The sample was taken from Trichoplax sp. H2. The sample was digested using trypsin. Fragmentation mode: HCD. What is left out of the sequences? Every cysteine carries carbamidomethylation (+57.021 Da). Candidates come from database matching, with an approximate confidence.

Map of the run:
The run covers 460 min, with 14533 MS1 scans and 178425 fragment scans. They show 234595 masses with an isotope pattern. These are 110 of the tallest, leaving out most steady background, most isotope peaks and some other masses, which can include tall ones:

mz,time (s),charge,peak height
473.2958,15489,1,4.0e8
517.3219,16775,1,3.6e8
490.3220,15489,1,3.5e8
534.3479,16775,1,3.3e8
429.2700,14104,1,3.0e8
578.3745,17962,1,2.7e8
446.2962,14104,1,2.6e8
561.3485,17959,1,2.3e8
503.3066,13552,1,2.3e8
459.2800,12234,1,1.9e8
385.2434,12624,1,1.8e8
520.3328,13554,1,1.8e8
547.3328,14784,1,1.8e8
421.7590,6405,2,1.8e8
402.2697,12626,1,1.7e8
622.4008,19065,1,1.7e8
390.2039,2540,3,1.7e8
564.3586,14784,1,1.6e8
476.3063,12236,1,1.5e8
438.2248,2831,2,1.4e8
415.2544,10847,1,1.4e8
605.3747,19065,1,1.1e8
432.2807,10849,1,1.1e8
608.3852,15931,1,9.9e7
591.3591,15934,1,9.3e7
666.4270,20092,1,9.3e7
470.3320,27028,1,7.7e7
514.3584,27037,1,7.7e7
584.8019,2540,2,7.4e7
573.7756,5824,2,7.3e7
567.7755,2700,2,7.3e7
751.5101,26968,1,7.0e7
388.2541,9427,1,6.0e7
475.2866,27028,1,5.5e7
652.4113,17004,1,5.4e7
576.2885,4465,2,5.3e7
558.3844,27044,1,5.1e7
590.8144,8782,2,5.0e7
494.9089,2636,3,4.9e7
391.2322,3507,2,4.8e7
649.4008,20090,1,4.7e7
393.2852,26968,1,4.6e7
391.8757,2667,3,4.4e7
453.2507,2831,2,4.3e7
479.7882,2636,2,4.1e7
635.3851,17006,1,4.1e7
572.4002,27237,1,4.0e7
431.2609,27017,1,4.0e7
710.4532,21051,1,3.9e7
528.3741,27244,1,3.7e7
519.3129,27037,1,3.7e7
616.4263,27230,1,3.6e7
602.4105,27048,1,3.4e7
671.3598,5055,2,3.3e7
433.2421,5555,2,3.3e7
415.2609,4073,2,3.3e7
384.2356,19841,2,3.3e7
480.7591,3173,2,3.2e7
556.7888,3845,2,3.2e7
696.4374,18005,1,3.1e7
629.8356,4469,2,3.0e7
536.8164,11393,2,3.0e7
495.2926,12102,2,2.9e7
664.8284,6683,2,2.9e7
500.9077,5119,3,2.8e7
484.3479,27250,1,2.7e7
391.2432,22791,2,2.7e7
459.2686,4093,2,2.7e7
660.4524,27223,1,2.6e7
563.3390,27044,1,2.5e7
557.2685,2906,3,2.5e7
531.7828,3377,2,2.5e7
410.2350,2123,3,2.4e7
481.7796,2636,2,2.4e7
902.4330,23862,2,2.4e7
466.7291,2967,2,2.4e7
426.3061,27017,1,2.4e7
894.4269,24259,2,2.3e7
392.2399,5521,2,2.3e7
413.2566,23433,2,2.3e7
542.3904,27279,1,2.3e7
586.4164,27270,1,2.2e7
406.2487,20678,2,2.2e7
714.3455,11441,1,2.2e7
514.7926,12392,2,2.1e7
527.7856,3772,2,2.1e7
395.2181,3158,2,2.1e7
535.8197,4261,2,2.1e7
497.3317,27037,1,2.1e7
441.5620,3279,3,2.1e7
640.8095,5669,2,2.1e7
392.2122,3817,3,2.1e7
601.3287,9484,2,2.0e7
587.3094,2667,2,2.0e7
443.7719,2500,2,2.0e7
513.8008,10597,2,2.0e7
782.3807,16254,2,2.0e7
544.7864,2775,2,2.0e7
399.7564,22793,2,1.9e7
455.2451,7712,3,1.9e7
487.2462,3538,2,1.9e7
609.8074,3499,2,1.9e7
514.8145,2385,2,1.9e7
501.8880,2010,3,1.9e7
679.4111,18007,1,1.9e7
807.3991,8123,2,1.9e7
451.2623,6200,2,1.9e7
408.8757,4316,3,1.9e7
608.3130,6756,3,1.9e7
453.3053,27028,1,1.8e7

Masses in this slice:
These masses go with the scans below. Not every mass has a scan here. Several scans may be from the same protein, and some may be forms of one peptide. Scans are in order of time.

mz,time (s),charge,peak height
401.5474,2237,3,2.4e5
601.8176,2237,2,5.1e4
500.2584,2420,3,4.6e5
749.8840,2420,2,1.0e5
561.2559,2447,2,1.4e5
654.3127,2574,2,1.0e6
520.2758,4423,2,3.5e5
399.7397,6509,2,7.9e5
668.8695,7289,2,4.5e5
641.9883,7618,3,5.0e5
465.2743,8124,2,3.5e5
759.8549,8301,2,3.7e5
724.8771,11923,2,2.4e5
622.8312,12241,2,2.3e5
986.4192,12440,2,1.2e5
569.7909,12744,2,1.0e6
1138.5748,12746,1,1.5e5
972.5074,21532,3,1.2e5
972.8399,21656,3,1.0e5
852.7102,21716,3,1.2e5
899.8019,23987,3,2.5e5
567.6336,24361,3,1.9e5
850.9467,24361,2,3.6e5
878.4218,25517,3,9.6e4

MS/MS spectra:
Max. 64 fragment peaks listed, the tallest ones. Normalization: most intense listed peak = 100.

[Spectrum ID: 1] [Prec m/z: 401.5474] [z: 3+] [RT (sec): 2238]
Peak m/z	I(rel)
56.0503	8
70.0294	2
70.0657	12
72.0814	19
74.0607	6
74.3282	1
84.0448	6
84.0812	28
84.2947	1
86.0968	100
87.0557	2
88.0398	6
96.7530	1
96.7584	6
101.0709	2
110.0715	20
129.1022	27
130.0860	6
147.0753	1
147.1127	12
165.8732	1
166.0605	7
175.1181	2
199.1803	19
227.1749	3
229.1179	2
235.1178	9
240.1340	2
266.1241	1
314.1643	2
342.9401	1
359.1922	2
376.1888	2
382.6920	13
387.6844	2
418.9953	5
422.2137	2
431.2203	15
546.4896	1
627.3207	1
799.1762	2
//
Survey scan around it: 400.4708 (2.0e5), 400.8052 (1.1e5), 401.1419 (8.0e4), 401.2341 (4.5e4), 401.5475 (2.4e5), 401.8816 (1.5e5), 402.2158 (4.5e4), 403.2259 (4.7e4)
Best match: LLDPHHNTQK
Chance of being right: 0.99
Matched peaks:
70.0657  Imm-P
74.0607  y1(2+)
84.0448  Imm-Q-NH3
84.0812  Imm-K-NH3
86.0968  Imm-L/I
87.0557  Imm-N
88.0398  Imm-D
101.0709  Imm-Q
110.0715  Imm-H
129.1022  y1-H2O
130.0860  y1-NH3
147.1127  y1
199.1803  a2
227.1749  b2
229.1179  int LD
235.1178  int PH
314.1643  y5(2+)
359.1922  y3-NH3
382.6920  y6(2+)
422.2137  y7-H2O(2+)
431.2203  y7(2+)
627.3207  y5

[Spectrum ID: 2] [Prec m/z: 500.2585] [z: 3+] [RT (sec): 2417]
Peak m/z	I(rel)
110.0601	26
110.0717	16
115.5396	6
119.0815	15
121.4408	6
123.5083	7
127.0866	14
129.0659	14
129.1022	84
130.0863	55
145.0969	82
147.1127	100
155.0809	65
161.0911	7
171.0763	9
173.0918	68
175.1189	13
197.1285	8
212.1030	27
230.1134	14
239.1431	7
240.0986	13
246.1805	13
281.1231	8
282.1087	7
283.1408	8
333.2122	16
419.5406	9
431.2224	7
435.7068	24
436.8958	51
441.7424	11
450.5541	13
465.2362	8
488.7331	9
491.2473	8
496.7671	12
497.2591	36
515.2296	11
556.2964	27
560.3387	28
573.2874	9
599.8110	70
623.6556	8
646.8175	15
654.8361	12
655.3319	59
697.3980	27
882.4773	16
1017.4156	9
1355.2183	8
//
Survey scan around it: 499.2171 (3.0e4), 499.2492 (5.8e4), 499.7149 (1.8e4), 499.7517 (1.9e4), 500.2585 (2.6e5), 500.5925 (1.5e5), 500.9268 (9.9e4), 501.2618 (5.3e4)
Best match: ATQSTQGQHNLSVK
Chance of being right: 0.99
Matched peaks:
110.0717  Imm-H
129.1022  y1-H2O
130.0863  y1-NH3
145.0969  a2
147.1127  y1
155.0809  b2-H2O
173.0918  b2
212.1030  int TQ-H2O
230.1134  int TQ
246.1805  y2
283.1408  b3-H2O
333.2122  y3
441.7424  y8(2+)
496.7671  y9-H2O(2+)
497.2591  y9-NH3(2+)
556.2964  y10(2+)
560.3387  y5
599.8110  y11(2+)
654.8361  y12-H2O(2+)
655.3319  y12-NH3(2+)
697.3980  y6
882.4773  y8

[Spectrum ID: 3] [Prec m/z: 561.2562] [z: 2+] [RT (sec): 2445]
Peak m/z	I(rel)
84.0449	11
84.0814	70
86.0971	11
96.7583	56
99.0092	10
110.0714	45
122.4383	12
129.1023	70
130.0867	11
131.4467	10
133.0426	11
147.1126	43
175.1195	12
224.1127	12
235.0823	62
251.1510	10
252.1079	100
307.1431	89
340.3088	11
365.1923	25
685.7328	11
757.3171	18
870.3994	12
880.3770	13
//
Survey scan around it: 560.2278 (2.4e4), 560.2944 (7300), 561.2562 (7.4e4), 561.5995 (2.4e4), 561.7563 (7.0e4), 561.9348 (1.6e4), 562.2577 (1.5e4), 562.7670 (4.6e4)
Best match: NHLGTYECK
Chance of being right: 0.99
Matched peaks:
84.0449  Imm-E-H2O
84.0814  Imm-K-NH3
86.0971  Imm-L/I
110.0714  Imm-H
129.1023  y1-H2O
130.0867  y1-NH3
133.0426  Imm-C(cam)
147.1126  y1
224.1127  a2
235.0823  b2-NH3
251.1510  int HL
252.1079  b2
307.1431  y2
365.1923  b3
757.3171  y6
870.3994  y7

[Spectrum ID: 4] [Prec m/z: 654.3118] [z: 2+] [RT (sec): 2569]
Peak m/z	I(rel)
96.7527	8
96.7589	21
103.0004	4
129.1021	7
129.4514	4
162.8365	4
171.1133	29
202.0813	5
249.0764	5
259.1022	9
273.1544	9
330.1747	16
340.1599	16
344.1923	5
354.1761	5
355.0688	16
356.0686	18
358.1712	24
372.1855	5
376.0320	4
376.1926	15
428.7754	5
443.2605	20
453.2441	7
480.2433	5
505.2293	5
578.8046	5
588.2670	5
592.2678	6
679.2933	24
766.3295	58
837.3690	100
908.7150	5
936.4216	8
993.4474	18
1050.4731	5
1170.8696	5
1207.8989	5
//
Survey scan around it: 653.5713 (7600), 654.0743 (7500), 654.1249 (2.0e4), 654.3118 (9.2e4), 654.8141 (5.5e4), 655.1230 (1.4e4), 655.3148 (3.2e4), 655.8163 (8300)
Best match: IGSGGVASSSESNR
Chance of being right: 0.99
Matched peaks:
171.1133  b2
202.0813  int SN
259.1022  int GSGG
344.1923  a5
354.1761  b5-H2O
372.1855  b5
376.1926  y3
453.2441  b6-H2O
505.2293  y4
592.2678  y5
679.2933  y6
766.3295  y7
837.3690  y8
936.4216  y9
993.4474  y10
1050.4731  y11

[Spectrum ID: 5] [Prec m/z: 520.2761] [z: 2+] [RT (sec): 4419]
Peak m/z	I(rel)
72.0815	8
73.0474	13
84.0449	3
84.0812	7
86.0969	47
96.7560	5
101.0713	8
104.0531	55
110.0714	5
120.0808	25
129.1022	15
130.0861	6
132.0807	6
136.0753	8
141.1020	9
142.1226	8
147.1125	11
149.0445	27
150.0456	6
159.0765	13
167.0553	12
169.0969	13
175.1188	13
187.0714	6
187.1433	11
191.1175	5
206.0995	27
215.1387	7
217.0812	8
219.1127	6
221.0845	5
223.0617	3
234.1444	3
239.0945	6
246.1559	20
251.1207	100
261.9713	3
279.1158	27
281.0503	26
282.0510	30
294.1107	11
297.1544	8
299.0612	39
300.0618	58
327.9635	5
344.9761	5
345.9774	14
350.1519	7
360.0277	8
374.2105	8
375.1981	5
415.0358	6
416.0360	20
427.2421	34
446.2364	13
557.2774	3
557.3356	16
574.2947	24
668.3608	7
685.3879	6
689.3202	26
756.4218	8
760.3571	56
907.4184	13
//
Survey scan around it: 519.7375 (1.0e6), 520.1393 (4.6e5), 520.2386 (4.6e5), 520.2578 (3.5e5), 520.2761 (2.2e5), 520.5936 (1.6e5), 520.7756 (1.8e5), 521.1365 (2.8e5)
Best match: DAPAQPALEK
Chance of being right: 0.99
Matched peaks:
84.0449  Imm-E-H2O
84.0812  Imm-K-NH3
86.0969  Imm-L/I
101.0713  Imm-Q
129.1022  y1-H2O
130.0861  y1-NH3
147.1125  y1
159.0765  a2
187.0714  b2
427.2421  y8(2+)
668.3608  y6-NH3
685.3879  y6
756.4218  y7
Probable second peptide in the scan: MFADQAEAR (2+), giving y1 175.1188, y2 246.1559, b2 279.1158, b3 350.1519, y3 375.1981, y4 446.2364, y5 574.2947, y6 689.3202, y7 760.3571

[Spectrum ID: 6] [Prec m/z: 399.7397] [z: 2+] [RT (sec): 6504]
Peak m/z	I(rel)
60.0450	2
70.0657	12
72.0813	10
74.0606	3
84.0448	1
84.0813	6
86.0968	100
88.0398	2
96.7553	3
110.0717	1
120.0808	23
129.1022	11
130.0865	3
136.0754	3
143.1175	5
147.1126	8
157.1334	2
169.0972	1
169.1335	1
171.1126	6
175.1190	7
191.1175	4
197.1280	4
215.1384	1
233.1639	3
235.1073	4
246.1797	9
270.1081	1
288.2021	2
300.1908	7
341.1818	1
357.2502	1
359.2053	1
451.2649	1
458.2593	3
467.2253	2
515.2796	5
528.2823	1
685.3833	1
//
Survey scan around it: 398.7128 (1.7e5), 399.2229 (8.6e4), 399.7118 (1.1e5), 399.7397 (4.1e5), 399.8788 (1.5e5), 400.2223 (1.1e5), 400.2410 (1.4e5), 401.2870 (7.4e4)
Best match: LGLGPDVK
Chance of being right: 0.99
Matched peaks:
70.0657  Imm-P
72.0813  Imm-V
84.0813  Imm-K-NH3
86.0968  Imm-L/I
88.0398  Imm-D
129.1022  y1-H2O
130.0865  y1-NH3
143.1175  a2
147.1126  y1
171.1126  b2
246.1797  y2
270.1081  int GPD
458.2593  y4
515.2796  y5
685.3833  y7

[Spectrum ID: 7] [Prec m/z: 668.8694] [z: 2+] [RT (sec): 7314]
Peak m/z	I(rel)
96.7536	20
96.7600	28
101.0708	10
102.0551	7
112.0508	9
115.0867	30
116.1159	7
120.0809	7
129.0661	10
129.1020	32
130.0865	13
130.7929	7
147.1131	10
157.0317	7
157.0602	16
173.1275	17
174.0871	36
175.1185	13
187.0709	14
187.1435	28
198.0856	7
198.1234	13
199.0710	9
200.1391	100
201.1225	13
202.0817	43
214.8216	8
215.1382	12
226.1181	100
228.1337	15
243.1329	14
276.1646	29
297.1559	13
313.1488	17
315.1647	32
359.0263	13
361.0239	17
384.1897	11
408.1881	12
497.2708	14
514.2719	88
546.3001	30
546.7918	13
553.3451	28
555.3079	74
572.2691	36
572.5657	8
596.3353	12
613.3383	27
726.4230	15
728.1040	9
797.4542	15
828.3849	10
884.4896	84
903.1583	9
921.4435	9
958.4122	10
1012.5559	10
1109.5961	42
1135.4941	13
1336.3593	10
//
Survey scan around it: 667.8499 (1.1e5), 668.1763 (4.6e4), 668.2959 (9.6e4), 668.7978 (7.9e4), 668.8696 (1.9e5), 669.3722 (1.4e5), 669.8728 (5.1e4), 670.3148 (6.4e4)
Best match: NIPQSAIVPNQR
Chance of being right: 0.99
Matched peaks:
101.0708  Imm-Q
175.1185  y1
200.1391  a2
228.1337  b2
313.1488  int PQS
384.1897  int PQSA
497.2708  int PQSAI
514.2719  y4
546.3001  y10-H2O(2+)
546.7918  y10-NH3(2+)
555.3079  y10(2+)
596.3353  int PQSAIV
613.3383  y5
726.4230  y6
797.4542  y7
884.4896  y8
1012.5559  y9
1109.5961  y10

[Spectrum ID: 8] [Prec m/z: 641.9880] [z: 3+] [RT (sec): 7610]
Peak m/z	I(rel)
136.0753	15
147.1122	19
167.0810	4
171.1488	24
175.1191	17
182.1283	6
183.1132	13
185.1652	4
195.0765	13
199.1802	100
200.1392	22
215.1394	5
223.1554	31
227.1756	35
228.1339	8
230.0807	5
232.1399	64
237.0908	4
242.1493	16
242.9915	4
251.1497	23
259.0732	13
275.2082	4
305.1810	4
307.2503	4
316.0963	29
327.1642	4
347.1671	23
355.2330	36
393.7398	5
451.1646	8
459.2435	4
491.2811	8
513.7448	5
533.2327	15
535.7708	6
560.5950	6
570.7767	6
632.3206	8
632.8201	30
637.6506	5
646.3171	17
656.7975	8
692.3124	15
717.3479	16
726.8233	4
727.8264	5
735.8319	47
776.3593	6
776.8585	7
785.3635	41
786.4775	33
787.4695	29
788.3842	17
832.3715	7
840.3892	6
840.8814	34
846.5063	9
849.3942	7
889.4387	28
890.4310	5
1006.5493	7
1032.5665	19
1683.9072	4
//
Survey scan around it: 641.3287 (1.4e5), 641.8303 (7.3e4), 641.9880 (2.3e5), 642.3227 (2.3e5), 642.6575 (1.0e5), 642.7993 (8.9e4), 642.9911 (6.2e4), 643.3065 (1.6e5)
Best match: IIQVSAGDNHTAALADDGR
Chance of being right: 0.99
Matched peaks:
175.1191  y1
199.1802  a2
200.1392  int QV-CO
227.1756  b2
228.1339  int QV
232.1399  y2
242.1493  int IQ
347.1671  y3
355.2330  b3
513.7448  y10(2+)
533.2327  y5
570.7767  y11(2+)
646.3171  y6
656.7975  y13(2+)
692.3124  y14(2+)
717.3479  y7
726.8233  y15-H2O(2+)
735.8319  y15(2+)
776.3593  y16-H2O(2+)
776.8585  y16-NH3(2+)
785.3635  y16(2+)
788.3842  y8
840.3892  y17-H2O(2+)
840.8814  y17-NH3(2+)
849.3942  y17(2+)
889.4387  y9

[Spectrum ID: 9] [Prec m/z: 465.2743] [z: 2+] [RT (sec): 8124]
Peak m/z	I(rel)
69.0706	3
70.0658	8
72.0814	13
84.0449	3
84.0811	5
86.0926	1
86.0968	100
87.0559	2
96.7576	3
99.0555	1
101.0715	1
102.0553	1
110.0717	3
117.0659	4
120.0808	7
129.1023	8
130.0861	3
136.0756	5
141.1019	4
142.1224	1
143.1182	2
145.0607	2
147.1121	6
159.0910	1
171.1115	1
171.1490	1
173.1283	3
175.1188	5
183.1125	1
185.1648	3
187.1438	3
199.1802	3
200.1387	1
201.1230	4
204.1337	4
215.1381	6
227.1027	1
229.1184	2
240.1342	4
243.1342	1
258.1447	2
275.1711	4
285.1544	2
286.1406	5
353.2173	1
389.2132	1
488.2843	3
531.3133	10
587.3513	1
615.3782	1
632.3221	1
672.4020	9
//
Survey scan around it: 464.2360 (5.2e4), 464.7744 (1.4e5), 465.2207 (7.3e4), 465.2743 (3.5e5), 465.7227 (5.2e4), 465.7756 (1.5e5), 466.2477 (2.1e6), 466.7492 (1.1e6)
Best match: GSIGLNLAGK
Chance of being right: 0.99
Matched peaks:
84.0811  Imm-K-NH3
86.0968  Imm-L/I
87.0559  Imm-N
117.0659  a2
129.1023  y1-H2O
130.0861  y1-NH3
143.1182  int IG-CO
145.0607  b2
147.1121  y1
171.1115  int IG
173.1283  int SI-CO
183.1125  int SI-H2O
201.1230  int SI
204.1337  y2
240.1342  b3-H2O
258.1447  b3
275.1711  y3
285.1544  int GLN
615.3782  y6
672.4020  y7

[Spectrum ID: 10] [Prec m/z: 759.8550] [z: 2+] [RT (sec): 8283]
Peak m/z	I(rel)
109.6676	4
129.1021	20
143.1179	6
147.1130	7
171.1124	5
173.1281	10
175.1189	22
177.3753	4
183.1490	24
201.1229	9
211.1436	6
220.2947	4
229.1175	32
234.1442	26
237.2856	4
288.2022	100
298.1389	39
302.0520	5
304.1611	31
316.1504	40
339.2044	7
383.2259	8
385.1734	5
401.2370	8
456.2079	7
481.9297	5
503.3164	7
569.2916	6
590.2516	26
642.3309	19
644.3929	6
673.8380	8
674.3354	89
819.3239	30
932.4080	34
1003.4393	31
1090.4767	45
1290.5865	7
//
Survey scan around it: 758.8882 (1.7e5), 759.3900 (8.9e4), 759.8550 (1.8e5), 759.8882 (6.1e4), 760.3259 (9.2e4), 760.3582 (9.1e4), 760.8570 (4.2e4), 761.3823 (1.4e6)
Best match: IDSLSALNDGNDER
Chance of being right: 0.99
Matched peaks:
175.1189  y1
201.1229  a2
229.1175  b2
298.1389  b3-H2O
304.1611  y2
316.1504  b3
569.2916  b6-H2O
590.2516  y5
819.3239  y7
932.4080  y8
1003.4393  y9
1090.4767  y10
1290.5865  y12

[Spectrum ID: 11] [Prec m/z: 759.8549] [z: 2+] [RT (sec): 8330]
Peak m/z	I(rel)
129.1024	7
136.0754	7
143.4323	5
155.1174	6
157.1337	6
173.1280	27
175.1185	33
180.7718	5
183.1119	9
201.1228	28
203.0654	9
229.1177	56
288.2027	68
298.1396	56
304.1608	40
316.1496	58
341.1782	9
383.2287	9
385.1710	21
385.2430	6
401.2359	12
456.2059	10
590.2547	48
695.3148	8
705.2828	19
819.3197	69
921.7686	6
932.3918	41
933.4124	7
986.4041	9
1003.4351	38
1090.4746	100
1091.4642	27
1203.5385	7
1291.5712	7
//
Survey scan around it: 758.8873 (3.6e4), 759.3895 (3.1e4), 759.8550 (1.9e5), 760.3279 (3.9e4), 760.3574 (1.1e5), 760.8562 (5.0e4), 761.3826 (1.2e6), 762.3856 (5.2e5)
Same precursor as scan 10. Recurring here: scan 10's b2, b3, y1, y2, y5, y7, y9 and y10.
Best match: IDSLSALNDGNDER
Chance of being right: 0.99
Matched peaks:
175.1185  y1
201.1228  a2
203.0654  int DS
229.1177  b2
298.1396  b3-H2O
304.1608  y2
316.1496  b3
385.2430  int LSAL
590.2547  y5
705.2828  y6
819.3197  y7
1003.4351  y9
1090.4746  y10

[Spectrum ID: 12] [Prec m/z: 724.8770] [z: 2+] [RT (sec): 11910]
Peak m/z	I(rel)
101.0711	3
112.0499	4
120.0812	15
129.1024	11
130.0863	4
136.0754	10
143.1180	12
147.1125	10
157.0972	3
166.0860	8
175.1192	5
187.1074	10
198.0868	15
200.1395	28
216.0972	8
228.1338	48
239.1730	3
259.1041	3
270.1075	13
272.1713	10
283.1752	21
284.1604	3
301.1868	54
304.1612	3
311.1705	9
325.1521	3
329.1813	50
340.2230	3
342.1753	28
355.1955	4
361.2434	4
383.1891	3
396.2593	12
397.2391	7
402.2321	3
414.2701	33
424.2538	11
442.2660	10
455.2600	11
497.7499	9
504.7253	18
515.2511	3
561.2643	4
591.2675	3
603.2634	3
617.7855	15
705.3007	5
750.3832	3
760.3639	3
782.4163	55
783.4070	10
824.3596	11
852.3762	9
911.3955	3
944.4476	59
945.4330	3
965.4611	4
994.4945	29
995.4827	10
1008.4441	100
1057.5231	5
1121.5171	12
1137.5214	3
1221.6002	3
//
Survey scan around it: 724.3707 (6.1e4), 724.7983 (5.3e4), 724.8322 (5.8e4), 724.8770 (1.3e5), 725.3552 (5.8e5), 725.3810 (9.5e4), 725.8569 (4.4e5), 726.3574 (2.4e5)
Best match: NLNLPDPGLNEPR
Chance of being right: 0.99
Matched peaks:
175.1192  y1
200.1395  a2
228.1338  b2
270.1075  int DPG
272.1713  y2
325.1521  b3-NH3
342.1753  b3
383.1891  int DPGL
455.2600  b4
497.7499  y9(2+)
515.2511  y4
782.4163  y7
994.4945  y9
1221.6002  y11
Probable second peptide in the scan: GTGIIPSPM(ox)FEER (2+), giving b3 216.0972, y2 304.1612, b4 329.1813, b5 442.2660, y6 824.3596, y7 911.3955, y8 1008.4441

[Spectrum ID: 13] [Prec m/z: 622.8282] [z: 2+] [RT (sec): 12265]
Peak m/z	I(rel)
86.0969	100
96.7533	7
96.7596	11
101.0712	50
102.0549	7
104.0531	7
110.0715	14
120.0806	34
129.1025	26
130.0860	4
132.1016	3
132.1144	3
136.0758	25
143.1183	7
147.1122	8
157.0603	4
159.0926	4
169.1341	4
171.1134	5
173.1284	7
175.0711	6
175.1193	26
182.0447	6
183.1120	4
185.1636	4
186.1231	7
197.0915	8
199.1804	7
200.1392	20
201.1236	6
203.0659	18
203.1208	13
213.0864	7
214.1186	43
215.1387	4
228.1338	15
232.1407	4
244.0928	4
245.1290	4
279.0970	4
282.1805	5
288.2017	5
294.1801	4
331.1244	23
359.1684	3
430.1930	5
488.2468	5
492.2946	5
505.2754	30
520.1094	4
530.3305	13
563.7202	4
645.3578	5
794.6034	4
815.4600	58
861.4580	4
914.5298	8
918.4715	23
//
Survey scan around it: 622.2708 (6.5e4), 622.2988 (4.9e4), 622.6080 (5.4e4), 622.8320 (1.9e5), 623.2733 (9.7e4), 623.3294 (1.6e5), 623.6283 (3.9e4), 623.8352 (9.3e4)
Best match: SDQVGLDEIIR
Chance of being right: 0.99
Matched peaks:
86.0969  Imm-L/I
101.0712  Imm-Q
102.0549  Imm-E
175.0711  a2
175.1193  y1
203.0659  b2
288.2017  y2
331.1244  b3
430.1930  b4
530.3305  y4
645.3578  y5
815.4600  y7
914.5298  y8

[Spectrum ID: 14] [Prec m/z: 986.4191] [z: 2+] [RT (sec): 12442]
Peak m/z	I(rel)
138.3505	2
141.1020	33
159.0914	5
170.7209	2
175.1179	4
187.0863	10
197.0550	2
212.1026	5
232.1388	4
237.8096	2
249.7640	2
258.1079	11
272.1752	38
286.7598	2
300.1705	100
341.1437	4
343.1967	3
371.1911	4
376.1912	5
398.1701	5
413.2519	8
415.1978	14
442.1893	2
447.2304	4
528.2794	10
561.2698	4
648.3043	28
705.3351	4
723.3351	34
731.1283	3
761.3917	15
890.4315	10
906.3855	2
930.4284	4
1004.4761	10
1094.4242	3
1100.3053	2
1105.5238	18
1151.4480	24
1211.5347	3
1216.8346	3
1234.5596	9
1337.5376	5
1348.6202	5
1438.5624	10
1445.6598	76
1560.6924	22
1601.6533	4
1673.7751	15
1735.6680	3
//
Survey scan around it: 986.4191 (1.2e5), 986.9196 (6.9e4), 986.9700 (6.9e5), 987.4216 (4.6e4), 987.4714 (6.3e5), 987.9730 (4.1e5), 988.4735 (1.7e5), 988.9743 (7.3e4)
Best match: AGEIYTWGCNDECALGR
Chance of being right: 0.90
Matched peaks:
159.0914  Imm-W
175.1179  y1
232.1388  y2
258.1079  b3
343.1967  a4
371.1911  b4
705.3351  y6
1094.4242  y9
1151.4480  y10
1337.5376  y11
1438.5624  y12
1601.6533  y13
Probable second peptide in the scan: IWLDPNETNEISNANSR (2+), giving b2 300.1705, y3 376.1912, b3 413.2519, y4 447.2304, b4 528.2794, y5 561.2698, y6 648.3043, y7 761.3917, y8 890.4315, y9 1004.4761, y10 1105.5238, y11 1234.5596, y13 1445.6598, y15 1673.7751

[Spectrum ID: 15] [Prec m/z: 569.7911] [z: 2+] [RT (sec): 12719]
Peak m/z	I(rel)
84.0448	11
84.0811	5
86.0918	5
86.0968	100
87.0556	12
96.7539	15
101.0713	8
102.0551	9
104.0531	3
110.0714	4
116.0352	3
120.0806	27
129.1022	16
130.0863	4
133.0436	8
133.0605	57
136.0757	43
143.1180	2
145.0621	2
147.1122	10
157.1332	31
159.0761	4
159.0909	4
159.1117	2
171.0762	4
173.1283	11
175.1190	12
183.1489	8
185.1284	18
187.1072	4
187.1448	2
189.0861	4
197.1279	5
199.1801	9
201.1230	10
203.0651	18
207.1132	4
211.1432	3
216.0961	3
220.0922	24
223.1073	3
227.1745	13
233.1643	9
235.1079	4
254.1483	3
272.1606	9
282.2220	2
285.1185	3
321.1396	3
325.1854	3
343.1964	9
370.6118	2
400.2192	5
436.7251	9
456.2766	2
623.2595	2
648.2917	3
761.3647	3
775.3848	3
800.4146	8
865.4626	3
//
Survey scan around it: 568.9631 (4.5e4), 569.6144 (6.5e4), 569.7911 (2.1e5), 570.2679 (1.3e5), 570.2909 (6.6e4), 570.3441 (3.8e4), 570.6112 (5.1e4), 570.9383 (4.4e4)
Best match: AITGLQSFTSN
Chance of being right: 0.99
Matched peaks:
84.0448  Imm-Q-NH3
86.0968  Imm-L/I
87.0556  Imm-N
101.0713  Imm-Q
116.0352  y1-NH3
120.0806  Imm-F
133.0605  y1
157.1332  a2
159.0761  int TG
171.0762  int TS-H2O
185.1284  b2
189.0861  int TS
203.0651  y2-NH3
207.1132  int SF-CO
216.0961  int QS
220.0922  y2
235.1079  int SF
254.1483  int ITG-H2O
272.1606  int ITG
321.1396  y3
325.1854  b4-H2O
343.1964  b4
400.2192  int TGLQ
456.2766  b5

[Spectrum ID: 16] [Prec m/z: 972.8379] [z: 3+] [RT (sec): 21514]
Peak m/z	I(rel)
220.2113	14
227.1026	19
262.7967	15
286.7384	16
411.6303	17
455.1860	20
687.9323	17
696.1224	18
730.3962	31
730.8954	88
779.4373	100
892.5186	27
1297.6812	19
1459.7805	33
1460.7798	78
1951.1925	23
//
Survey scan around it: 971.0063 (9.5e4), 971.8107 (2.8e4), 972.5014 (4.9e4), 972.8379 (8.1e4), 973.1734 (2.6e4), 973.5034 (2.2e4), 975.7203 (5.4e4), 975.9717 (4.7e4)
Best match: ASPTGQIVMENVEVPENNILPHVEGLK picked at isotope +2
Chance of being right: 0.35
Alternatives: ASPTGQIVMENVEVPEN(deam)NILPHVEGLK picked at isotope +1 (0.15); ASPTGQIVMENVEVPENN(deam)ILPHVEGLK picked at isotope +1 (0.10)
Matched peaks for the leading candidate:
455.1860  int PENN
730.3962  y13(2+)
730.8954  y13(2+) M+1
779.4373  y7
892.5186  y8
1459.7805  y13
1460.7798  y13 M+1

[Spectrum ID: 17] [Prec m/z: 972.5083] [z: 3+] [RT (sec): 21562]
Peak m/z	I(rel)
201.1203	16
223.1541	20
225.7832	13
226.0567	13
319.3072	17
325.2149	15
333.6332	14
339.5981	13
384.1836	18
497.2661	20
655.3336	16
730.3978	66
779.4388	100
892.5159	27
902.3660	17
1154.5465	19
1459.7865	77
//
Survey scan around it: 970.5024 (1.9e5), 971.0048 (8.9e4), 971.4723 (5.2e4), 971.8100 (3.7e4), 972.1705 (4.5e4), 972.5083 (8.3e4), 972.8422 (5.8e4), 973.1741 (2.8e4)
Best match: ASPTGQIVMENVEVPENNILPHVEGLK picked at isotope +1
Chance of being right: 0.60
Matched peaks:
384.1836  int PTGQ
655.3336  b7
730.3978  y13(2+)
779.4388  y7
892.5159  y8
1459.7865  y13

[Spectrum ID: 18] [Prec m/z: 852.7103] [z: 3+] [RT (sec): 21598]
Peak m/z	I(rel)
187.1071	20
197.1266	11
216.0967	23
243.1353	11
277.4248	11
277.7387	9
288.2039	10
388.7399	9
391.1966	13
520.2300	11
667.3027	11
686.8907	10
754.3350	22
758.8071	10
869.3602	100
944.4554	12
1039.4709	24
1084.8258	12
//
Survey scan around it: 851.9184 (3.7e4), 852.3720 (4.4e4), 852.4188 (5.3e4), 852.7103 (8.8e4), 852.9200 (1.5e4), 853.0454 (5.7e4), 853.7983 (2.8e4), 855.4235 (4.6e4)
Best match: no reliable match

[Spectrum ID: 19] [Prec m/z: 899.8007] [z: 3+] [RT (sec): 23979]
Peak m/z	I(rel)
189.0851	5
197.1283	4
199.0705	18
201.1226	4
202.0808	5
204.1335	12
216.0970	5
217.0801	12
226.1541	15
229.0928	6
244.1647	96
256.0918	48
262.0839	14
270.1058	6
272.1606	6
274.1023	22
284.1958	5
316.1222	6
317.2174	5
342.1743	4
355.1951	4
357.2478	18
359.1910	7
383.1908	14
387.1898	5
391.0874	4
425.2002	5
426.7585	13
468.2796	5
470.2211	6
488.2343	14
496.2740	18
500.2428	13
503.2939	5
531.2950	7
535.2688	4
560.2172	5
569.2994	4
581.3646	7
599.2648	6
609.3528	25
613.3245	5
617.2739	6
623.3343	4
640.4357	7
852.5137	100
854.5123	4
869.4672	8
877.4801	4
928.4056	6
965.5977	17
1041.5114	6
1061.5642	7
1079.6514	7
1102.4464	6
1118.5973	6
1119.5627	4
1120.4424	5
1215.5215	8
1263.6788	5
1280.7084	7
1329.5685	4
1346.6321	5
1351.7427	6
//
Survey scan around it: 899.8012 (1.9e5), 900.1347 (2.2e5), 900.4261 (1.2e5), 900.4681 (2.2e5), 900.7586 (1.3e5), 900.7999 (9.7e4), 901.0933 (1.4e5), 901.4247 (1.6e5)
Best match: DTGLTEDDVSSILASNNLPDGLLLPK
Chance of being right: 0.99
Matched peaks:
189.0851  a2
199.0705  b2-H2O
201.1226  int SI
202.0808  int SN
217.0801  b2
226.1541  y2-H2O
229.0928  int NN
244.1647  y2
256.0918  b3-H2O
270.1058  int PDG
272.1606  int TGL
274.1023  b3
284.1958  int GLL
316.1222  int SNN
342.1743  int NNL
357.2478  y3
359.1910  a4
383.1908  int LPDG
387.1898  b4
426.7585  y8(2+)
470.2211  b5-H2O
488.2343  b5
496.2740  int PDGLL
599.2648  b6-H2O
609.3528  int PDGLLL
617.2739  b6
640.4357  y6
852.5137  y8
965.5977  y9
1079.6514  y10
1102.4464  b11-H2O
1120.4424  b11
1215.5215  b12-H2O
1263.6788  y12-NH3
1280.7084  y12
1346.6321  b13
1351.7427  y13

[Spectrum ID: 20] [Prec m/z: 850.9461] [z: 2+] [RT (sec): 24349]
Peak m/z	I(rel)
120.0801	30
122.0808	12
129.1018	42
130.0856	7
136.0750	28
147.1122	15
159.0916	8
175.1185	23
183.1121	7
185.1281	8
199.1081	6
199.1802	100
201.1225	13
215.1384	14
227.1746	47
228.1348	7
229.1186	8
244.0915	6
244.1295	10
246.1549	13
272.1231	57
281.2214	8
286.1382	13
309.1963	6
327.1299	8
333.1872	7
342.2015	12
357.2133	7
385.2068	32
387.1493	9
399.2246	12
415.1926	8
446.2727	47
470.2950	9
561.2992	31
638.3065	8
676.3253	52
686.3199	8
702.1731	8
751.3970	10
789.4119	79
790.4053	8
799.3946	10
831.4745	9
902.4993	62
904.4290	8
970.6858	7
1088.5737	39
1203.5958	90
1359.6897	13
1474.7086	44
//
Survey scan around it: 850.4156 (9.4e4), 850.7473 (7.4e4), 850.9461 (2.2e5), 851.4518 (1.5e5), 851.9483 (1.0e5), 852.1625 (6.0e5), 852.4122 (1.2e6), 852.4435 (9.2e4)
Best match: LLDGVDWLIDDIASR
Chance of being right: 0.99
Matched peaks:
159.0916  Imm-W
175.1185  y1
185.1281  int IA
199.1802  a2
201.1225  int LD-CO
227.1746  b2
229.1186  int LD
272.1231  int DGV
286.1382  int LDG
333.1872  y3
342.2015  b3
385.2068  int LDGV
387.1493  int DGVD
399.2246  b4
446.2727  y4
561.2992  y5
676.3253  y6
789.4119  y7
799.3946  b7
902.4993  y8
1088.5737  y9
1203.5958  y10
1359.6897  y12
1474.7086  y13

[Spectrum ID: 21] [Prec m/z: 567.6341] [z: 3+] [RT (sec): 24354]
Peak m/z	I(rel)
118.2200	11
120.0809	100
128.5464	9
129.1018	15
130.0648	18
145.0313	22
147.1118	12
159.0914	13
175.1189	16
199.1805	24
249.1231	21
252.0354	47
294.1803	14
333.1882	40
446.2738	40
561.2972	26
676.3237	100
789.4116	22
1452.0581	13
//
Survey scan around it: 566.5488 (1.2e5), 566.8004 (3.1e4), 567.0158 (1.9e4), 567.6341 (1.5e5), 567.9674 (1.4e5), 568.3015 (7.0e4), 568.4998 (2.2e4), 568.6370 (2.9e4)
The same neutral mass as scan 20, at another charge and at about the same time. The peaks in common include that scan's y1, y3, y4, y5, y6 and y7.
Best match: LLDGVDWLIDDIASR
Chance of being right: 0.90
Matched peaks:
159.0914  Imm-W
175.1189  y1
199.1805  a2
333.1882  y3
446.2738  y4
561.2972  y5
676.3237  y6
789.4116  y7

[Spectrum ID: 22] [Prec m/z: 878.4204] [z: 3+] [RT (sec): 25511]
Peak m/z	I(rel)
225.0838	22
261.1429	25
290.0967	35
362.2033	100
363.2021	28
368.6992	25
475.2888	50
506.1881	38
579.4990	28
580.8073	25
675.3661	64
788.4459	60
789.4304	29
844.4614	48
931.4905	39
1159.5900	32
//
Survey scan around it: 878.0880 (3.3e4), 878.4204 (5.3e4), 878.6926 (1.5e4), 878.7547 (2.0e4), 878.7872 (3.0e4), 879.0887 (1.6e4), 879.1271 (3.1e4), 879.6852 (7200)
Best match: SN(deam)TFDLQCLIFGADDFLAEIGASK
Chance of being right: 0.45
Alternatives: SNTFDLQ(deam)CLIFGADDFLAEIGASK (0.10); SNTFDLQCLIFGADDFLAEIGASK picked at isotope +1 (0.05)
Matched peaks for the leading candidate:
362.2033  y4
475.2888  y5
675.3661  y7
788.4459  y8

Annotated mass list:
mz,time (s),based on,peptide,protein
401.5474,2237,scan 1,LLDPHHNTQK,non-specific serine/threonine protein kinase (B3RLT4)
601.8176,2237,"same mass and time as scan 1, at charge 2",LLDPHHNTQK,non-specific serine/threonine protein kinase (B3RLT4)
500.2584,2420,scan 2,ATQSTQGQHNLSVK,Prostaglandin E synthase 2 (B3RP64)
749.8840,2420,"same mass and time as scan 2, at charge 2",ATQSTQGQHNLSVK,Prostaglandin E synthase 2 (B3RP64)
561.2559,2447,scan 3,NHLGTYECK,Splicing factor 3A subunit 2 (B3RL45)
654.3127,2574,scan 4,IGSGGVASSSESNR,Splicing factor 3A subunit 2 (B3RL45)
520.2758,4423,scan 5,DAPAQPALEK,Splicing factor 3A subunit 2 (B3RL45)
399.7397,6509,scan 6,LGLGPDVK,RCC1-like domain-containing protein (B3S0X4)
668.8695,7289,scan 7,NIPQSAIVPNQR,Splicing factor 3A subunit 2 (B3RL45)
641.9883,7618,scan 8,IIQVSAGDNHTAALADDGR,RCC1-like domain-containing protein (B3S0X4)
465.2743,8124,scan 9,GSIGLNLAGK,RCC1-like domain-containing protein (B3S0X4)
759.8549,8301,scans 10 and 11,IDSLSALNDGNDER,RCC1-like domain-containing protein (B3S0X4)
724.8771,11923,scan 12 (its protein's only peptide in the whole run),NLNLPDPGLNEPR,CCR4-NOT transcription complex subunit 9 (B3RT54) (rests on one peptide)
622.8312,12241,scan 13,SDQVGLDEIIR,Prostaglandin E synthase 2 (B3RP64)
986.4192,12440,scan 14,AGEIYTWGCNDECALGR,RCC1-like domain-containing protein (B3S0X4)
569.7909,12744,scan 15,AITGLQSFTSN,glutaryl-CoA dehydrogenase (ETF) (B3S1G0)
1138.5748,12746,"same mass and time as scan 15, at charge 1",AITGLQSFTSN,glutaryl-CoA dehydrogenase (ETF) (B3S1G0)
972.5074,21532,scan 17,ASPTGQIVMENVEVPENNILPHVEGLK picked at isotope +1 (uncertain),"glutaryl-CoA dehydrogenase (ETF) (B3S1G0), if the peptide is right"
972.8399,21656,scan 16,ASPTGQIVMENVEVPENNILPHVEGLK picked at isotope +2 (only a guess),"glutaryl-CoA dehydrogenase (ETF) (B3S1G0), if the peptide is right"
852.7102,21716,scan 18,unknown,-
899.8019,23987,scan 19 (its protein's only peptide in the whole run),DTGLTEDDVSSILASNNLPDGLLLPK,"Citramalyl-CoA lyase, mitochondrial (B3RZI7) (rests on one peptide)"
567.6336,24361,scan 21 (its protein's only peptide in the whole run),LLDGVDWLIDDIASR,ADP-ribosylation factor-like protein 2 (B3RKL6) (rests on one peptide)
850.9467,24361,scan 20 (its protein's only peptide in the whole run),LLDGVDWLIDDIASR,ADP-ribosylation factor-like protein 2 (B3RKL6) (rests on one peptide)
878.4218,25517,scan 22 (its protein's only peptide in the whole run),SN(deam)TFDLQCLIFGADDFLAEIGASK (only a guess),"Citramalyl-CoA lyase, mitochondrial (B3RZI7), if the peptide is right (rests on one peptide)"

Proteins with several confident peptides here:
- Scans 2 and 13: 2 peptides of Prostaglandin E synthase 2 (TRIADDRAFT_63654, B3RP64, Trichoplax adhaerens). These scans cover residues 99-112 and 184-194 of its 381 residues.
- Scans 3, 4, 5 and 7: 4 peptides of Splicing factor 3A subunit 2 (TRIADDRAFT_63497, B3RL45, Trichoplax adhaerens). These scans cover residues 11-24, 49-57, 92-101 and 223-234 of its 293 residues.
- Scans 6, 8, 9, 10, 11 and 14: 5 peptides of RCC1-like domain-containing protein (TRIADDRAFT_58118, B3S0X4, Trichoplax adhaerens). These scans cover residues 89-105, 128-146, 158-167, 293-306 and 337-344 of its 429 residues.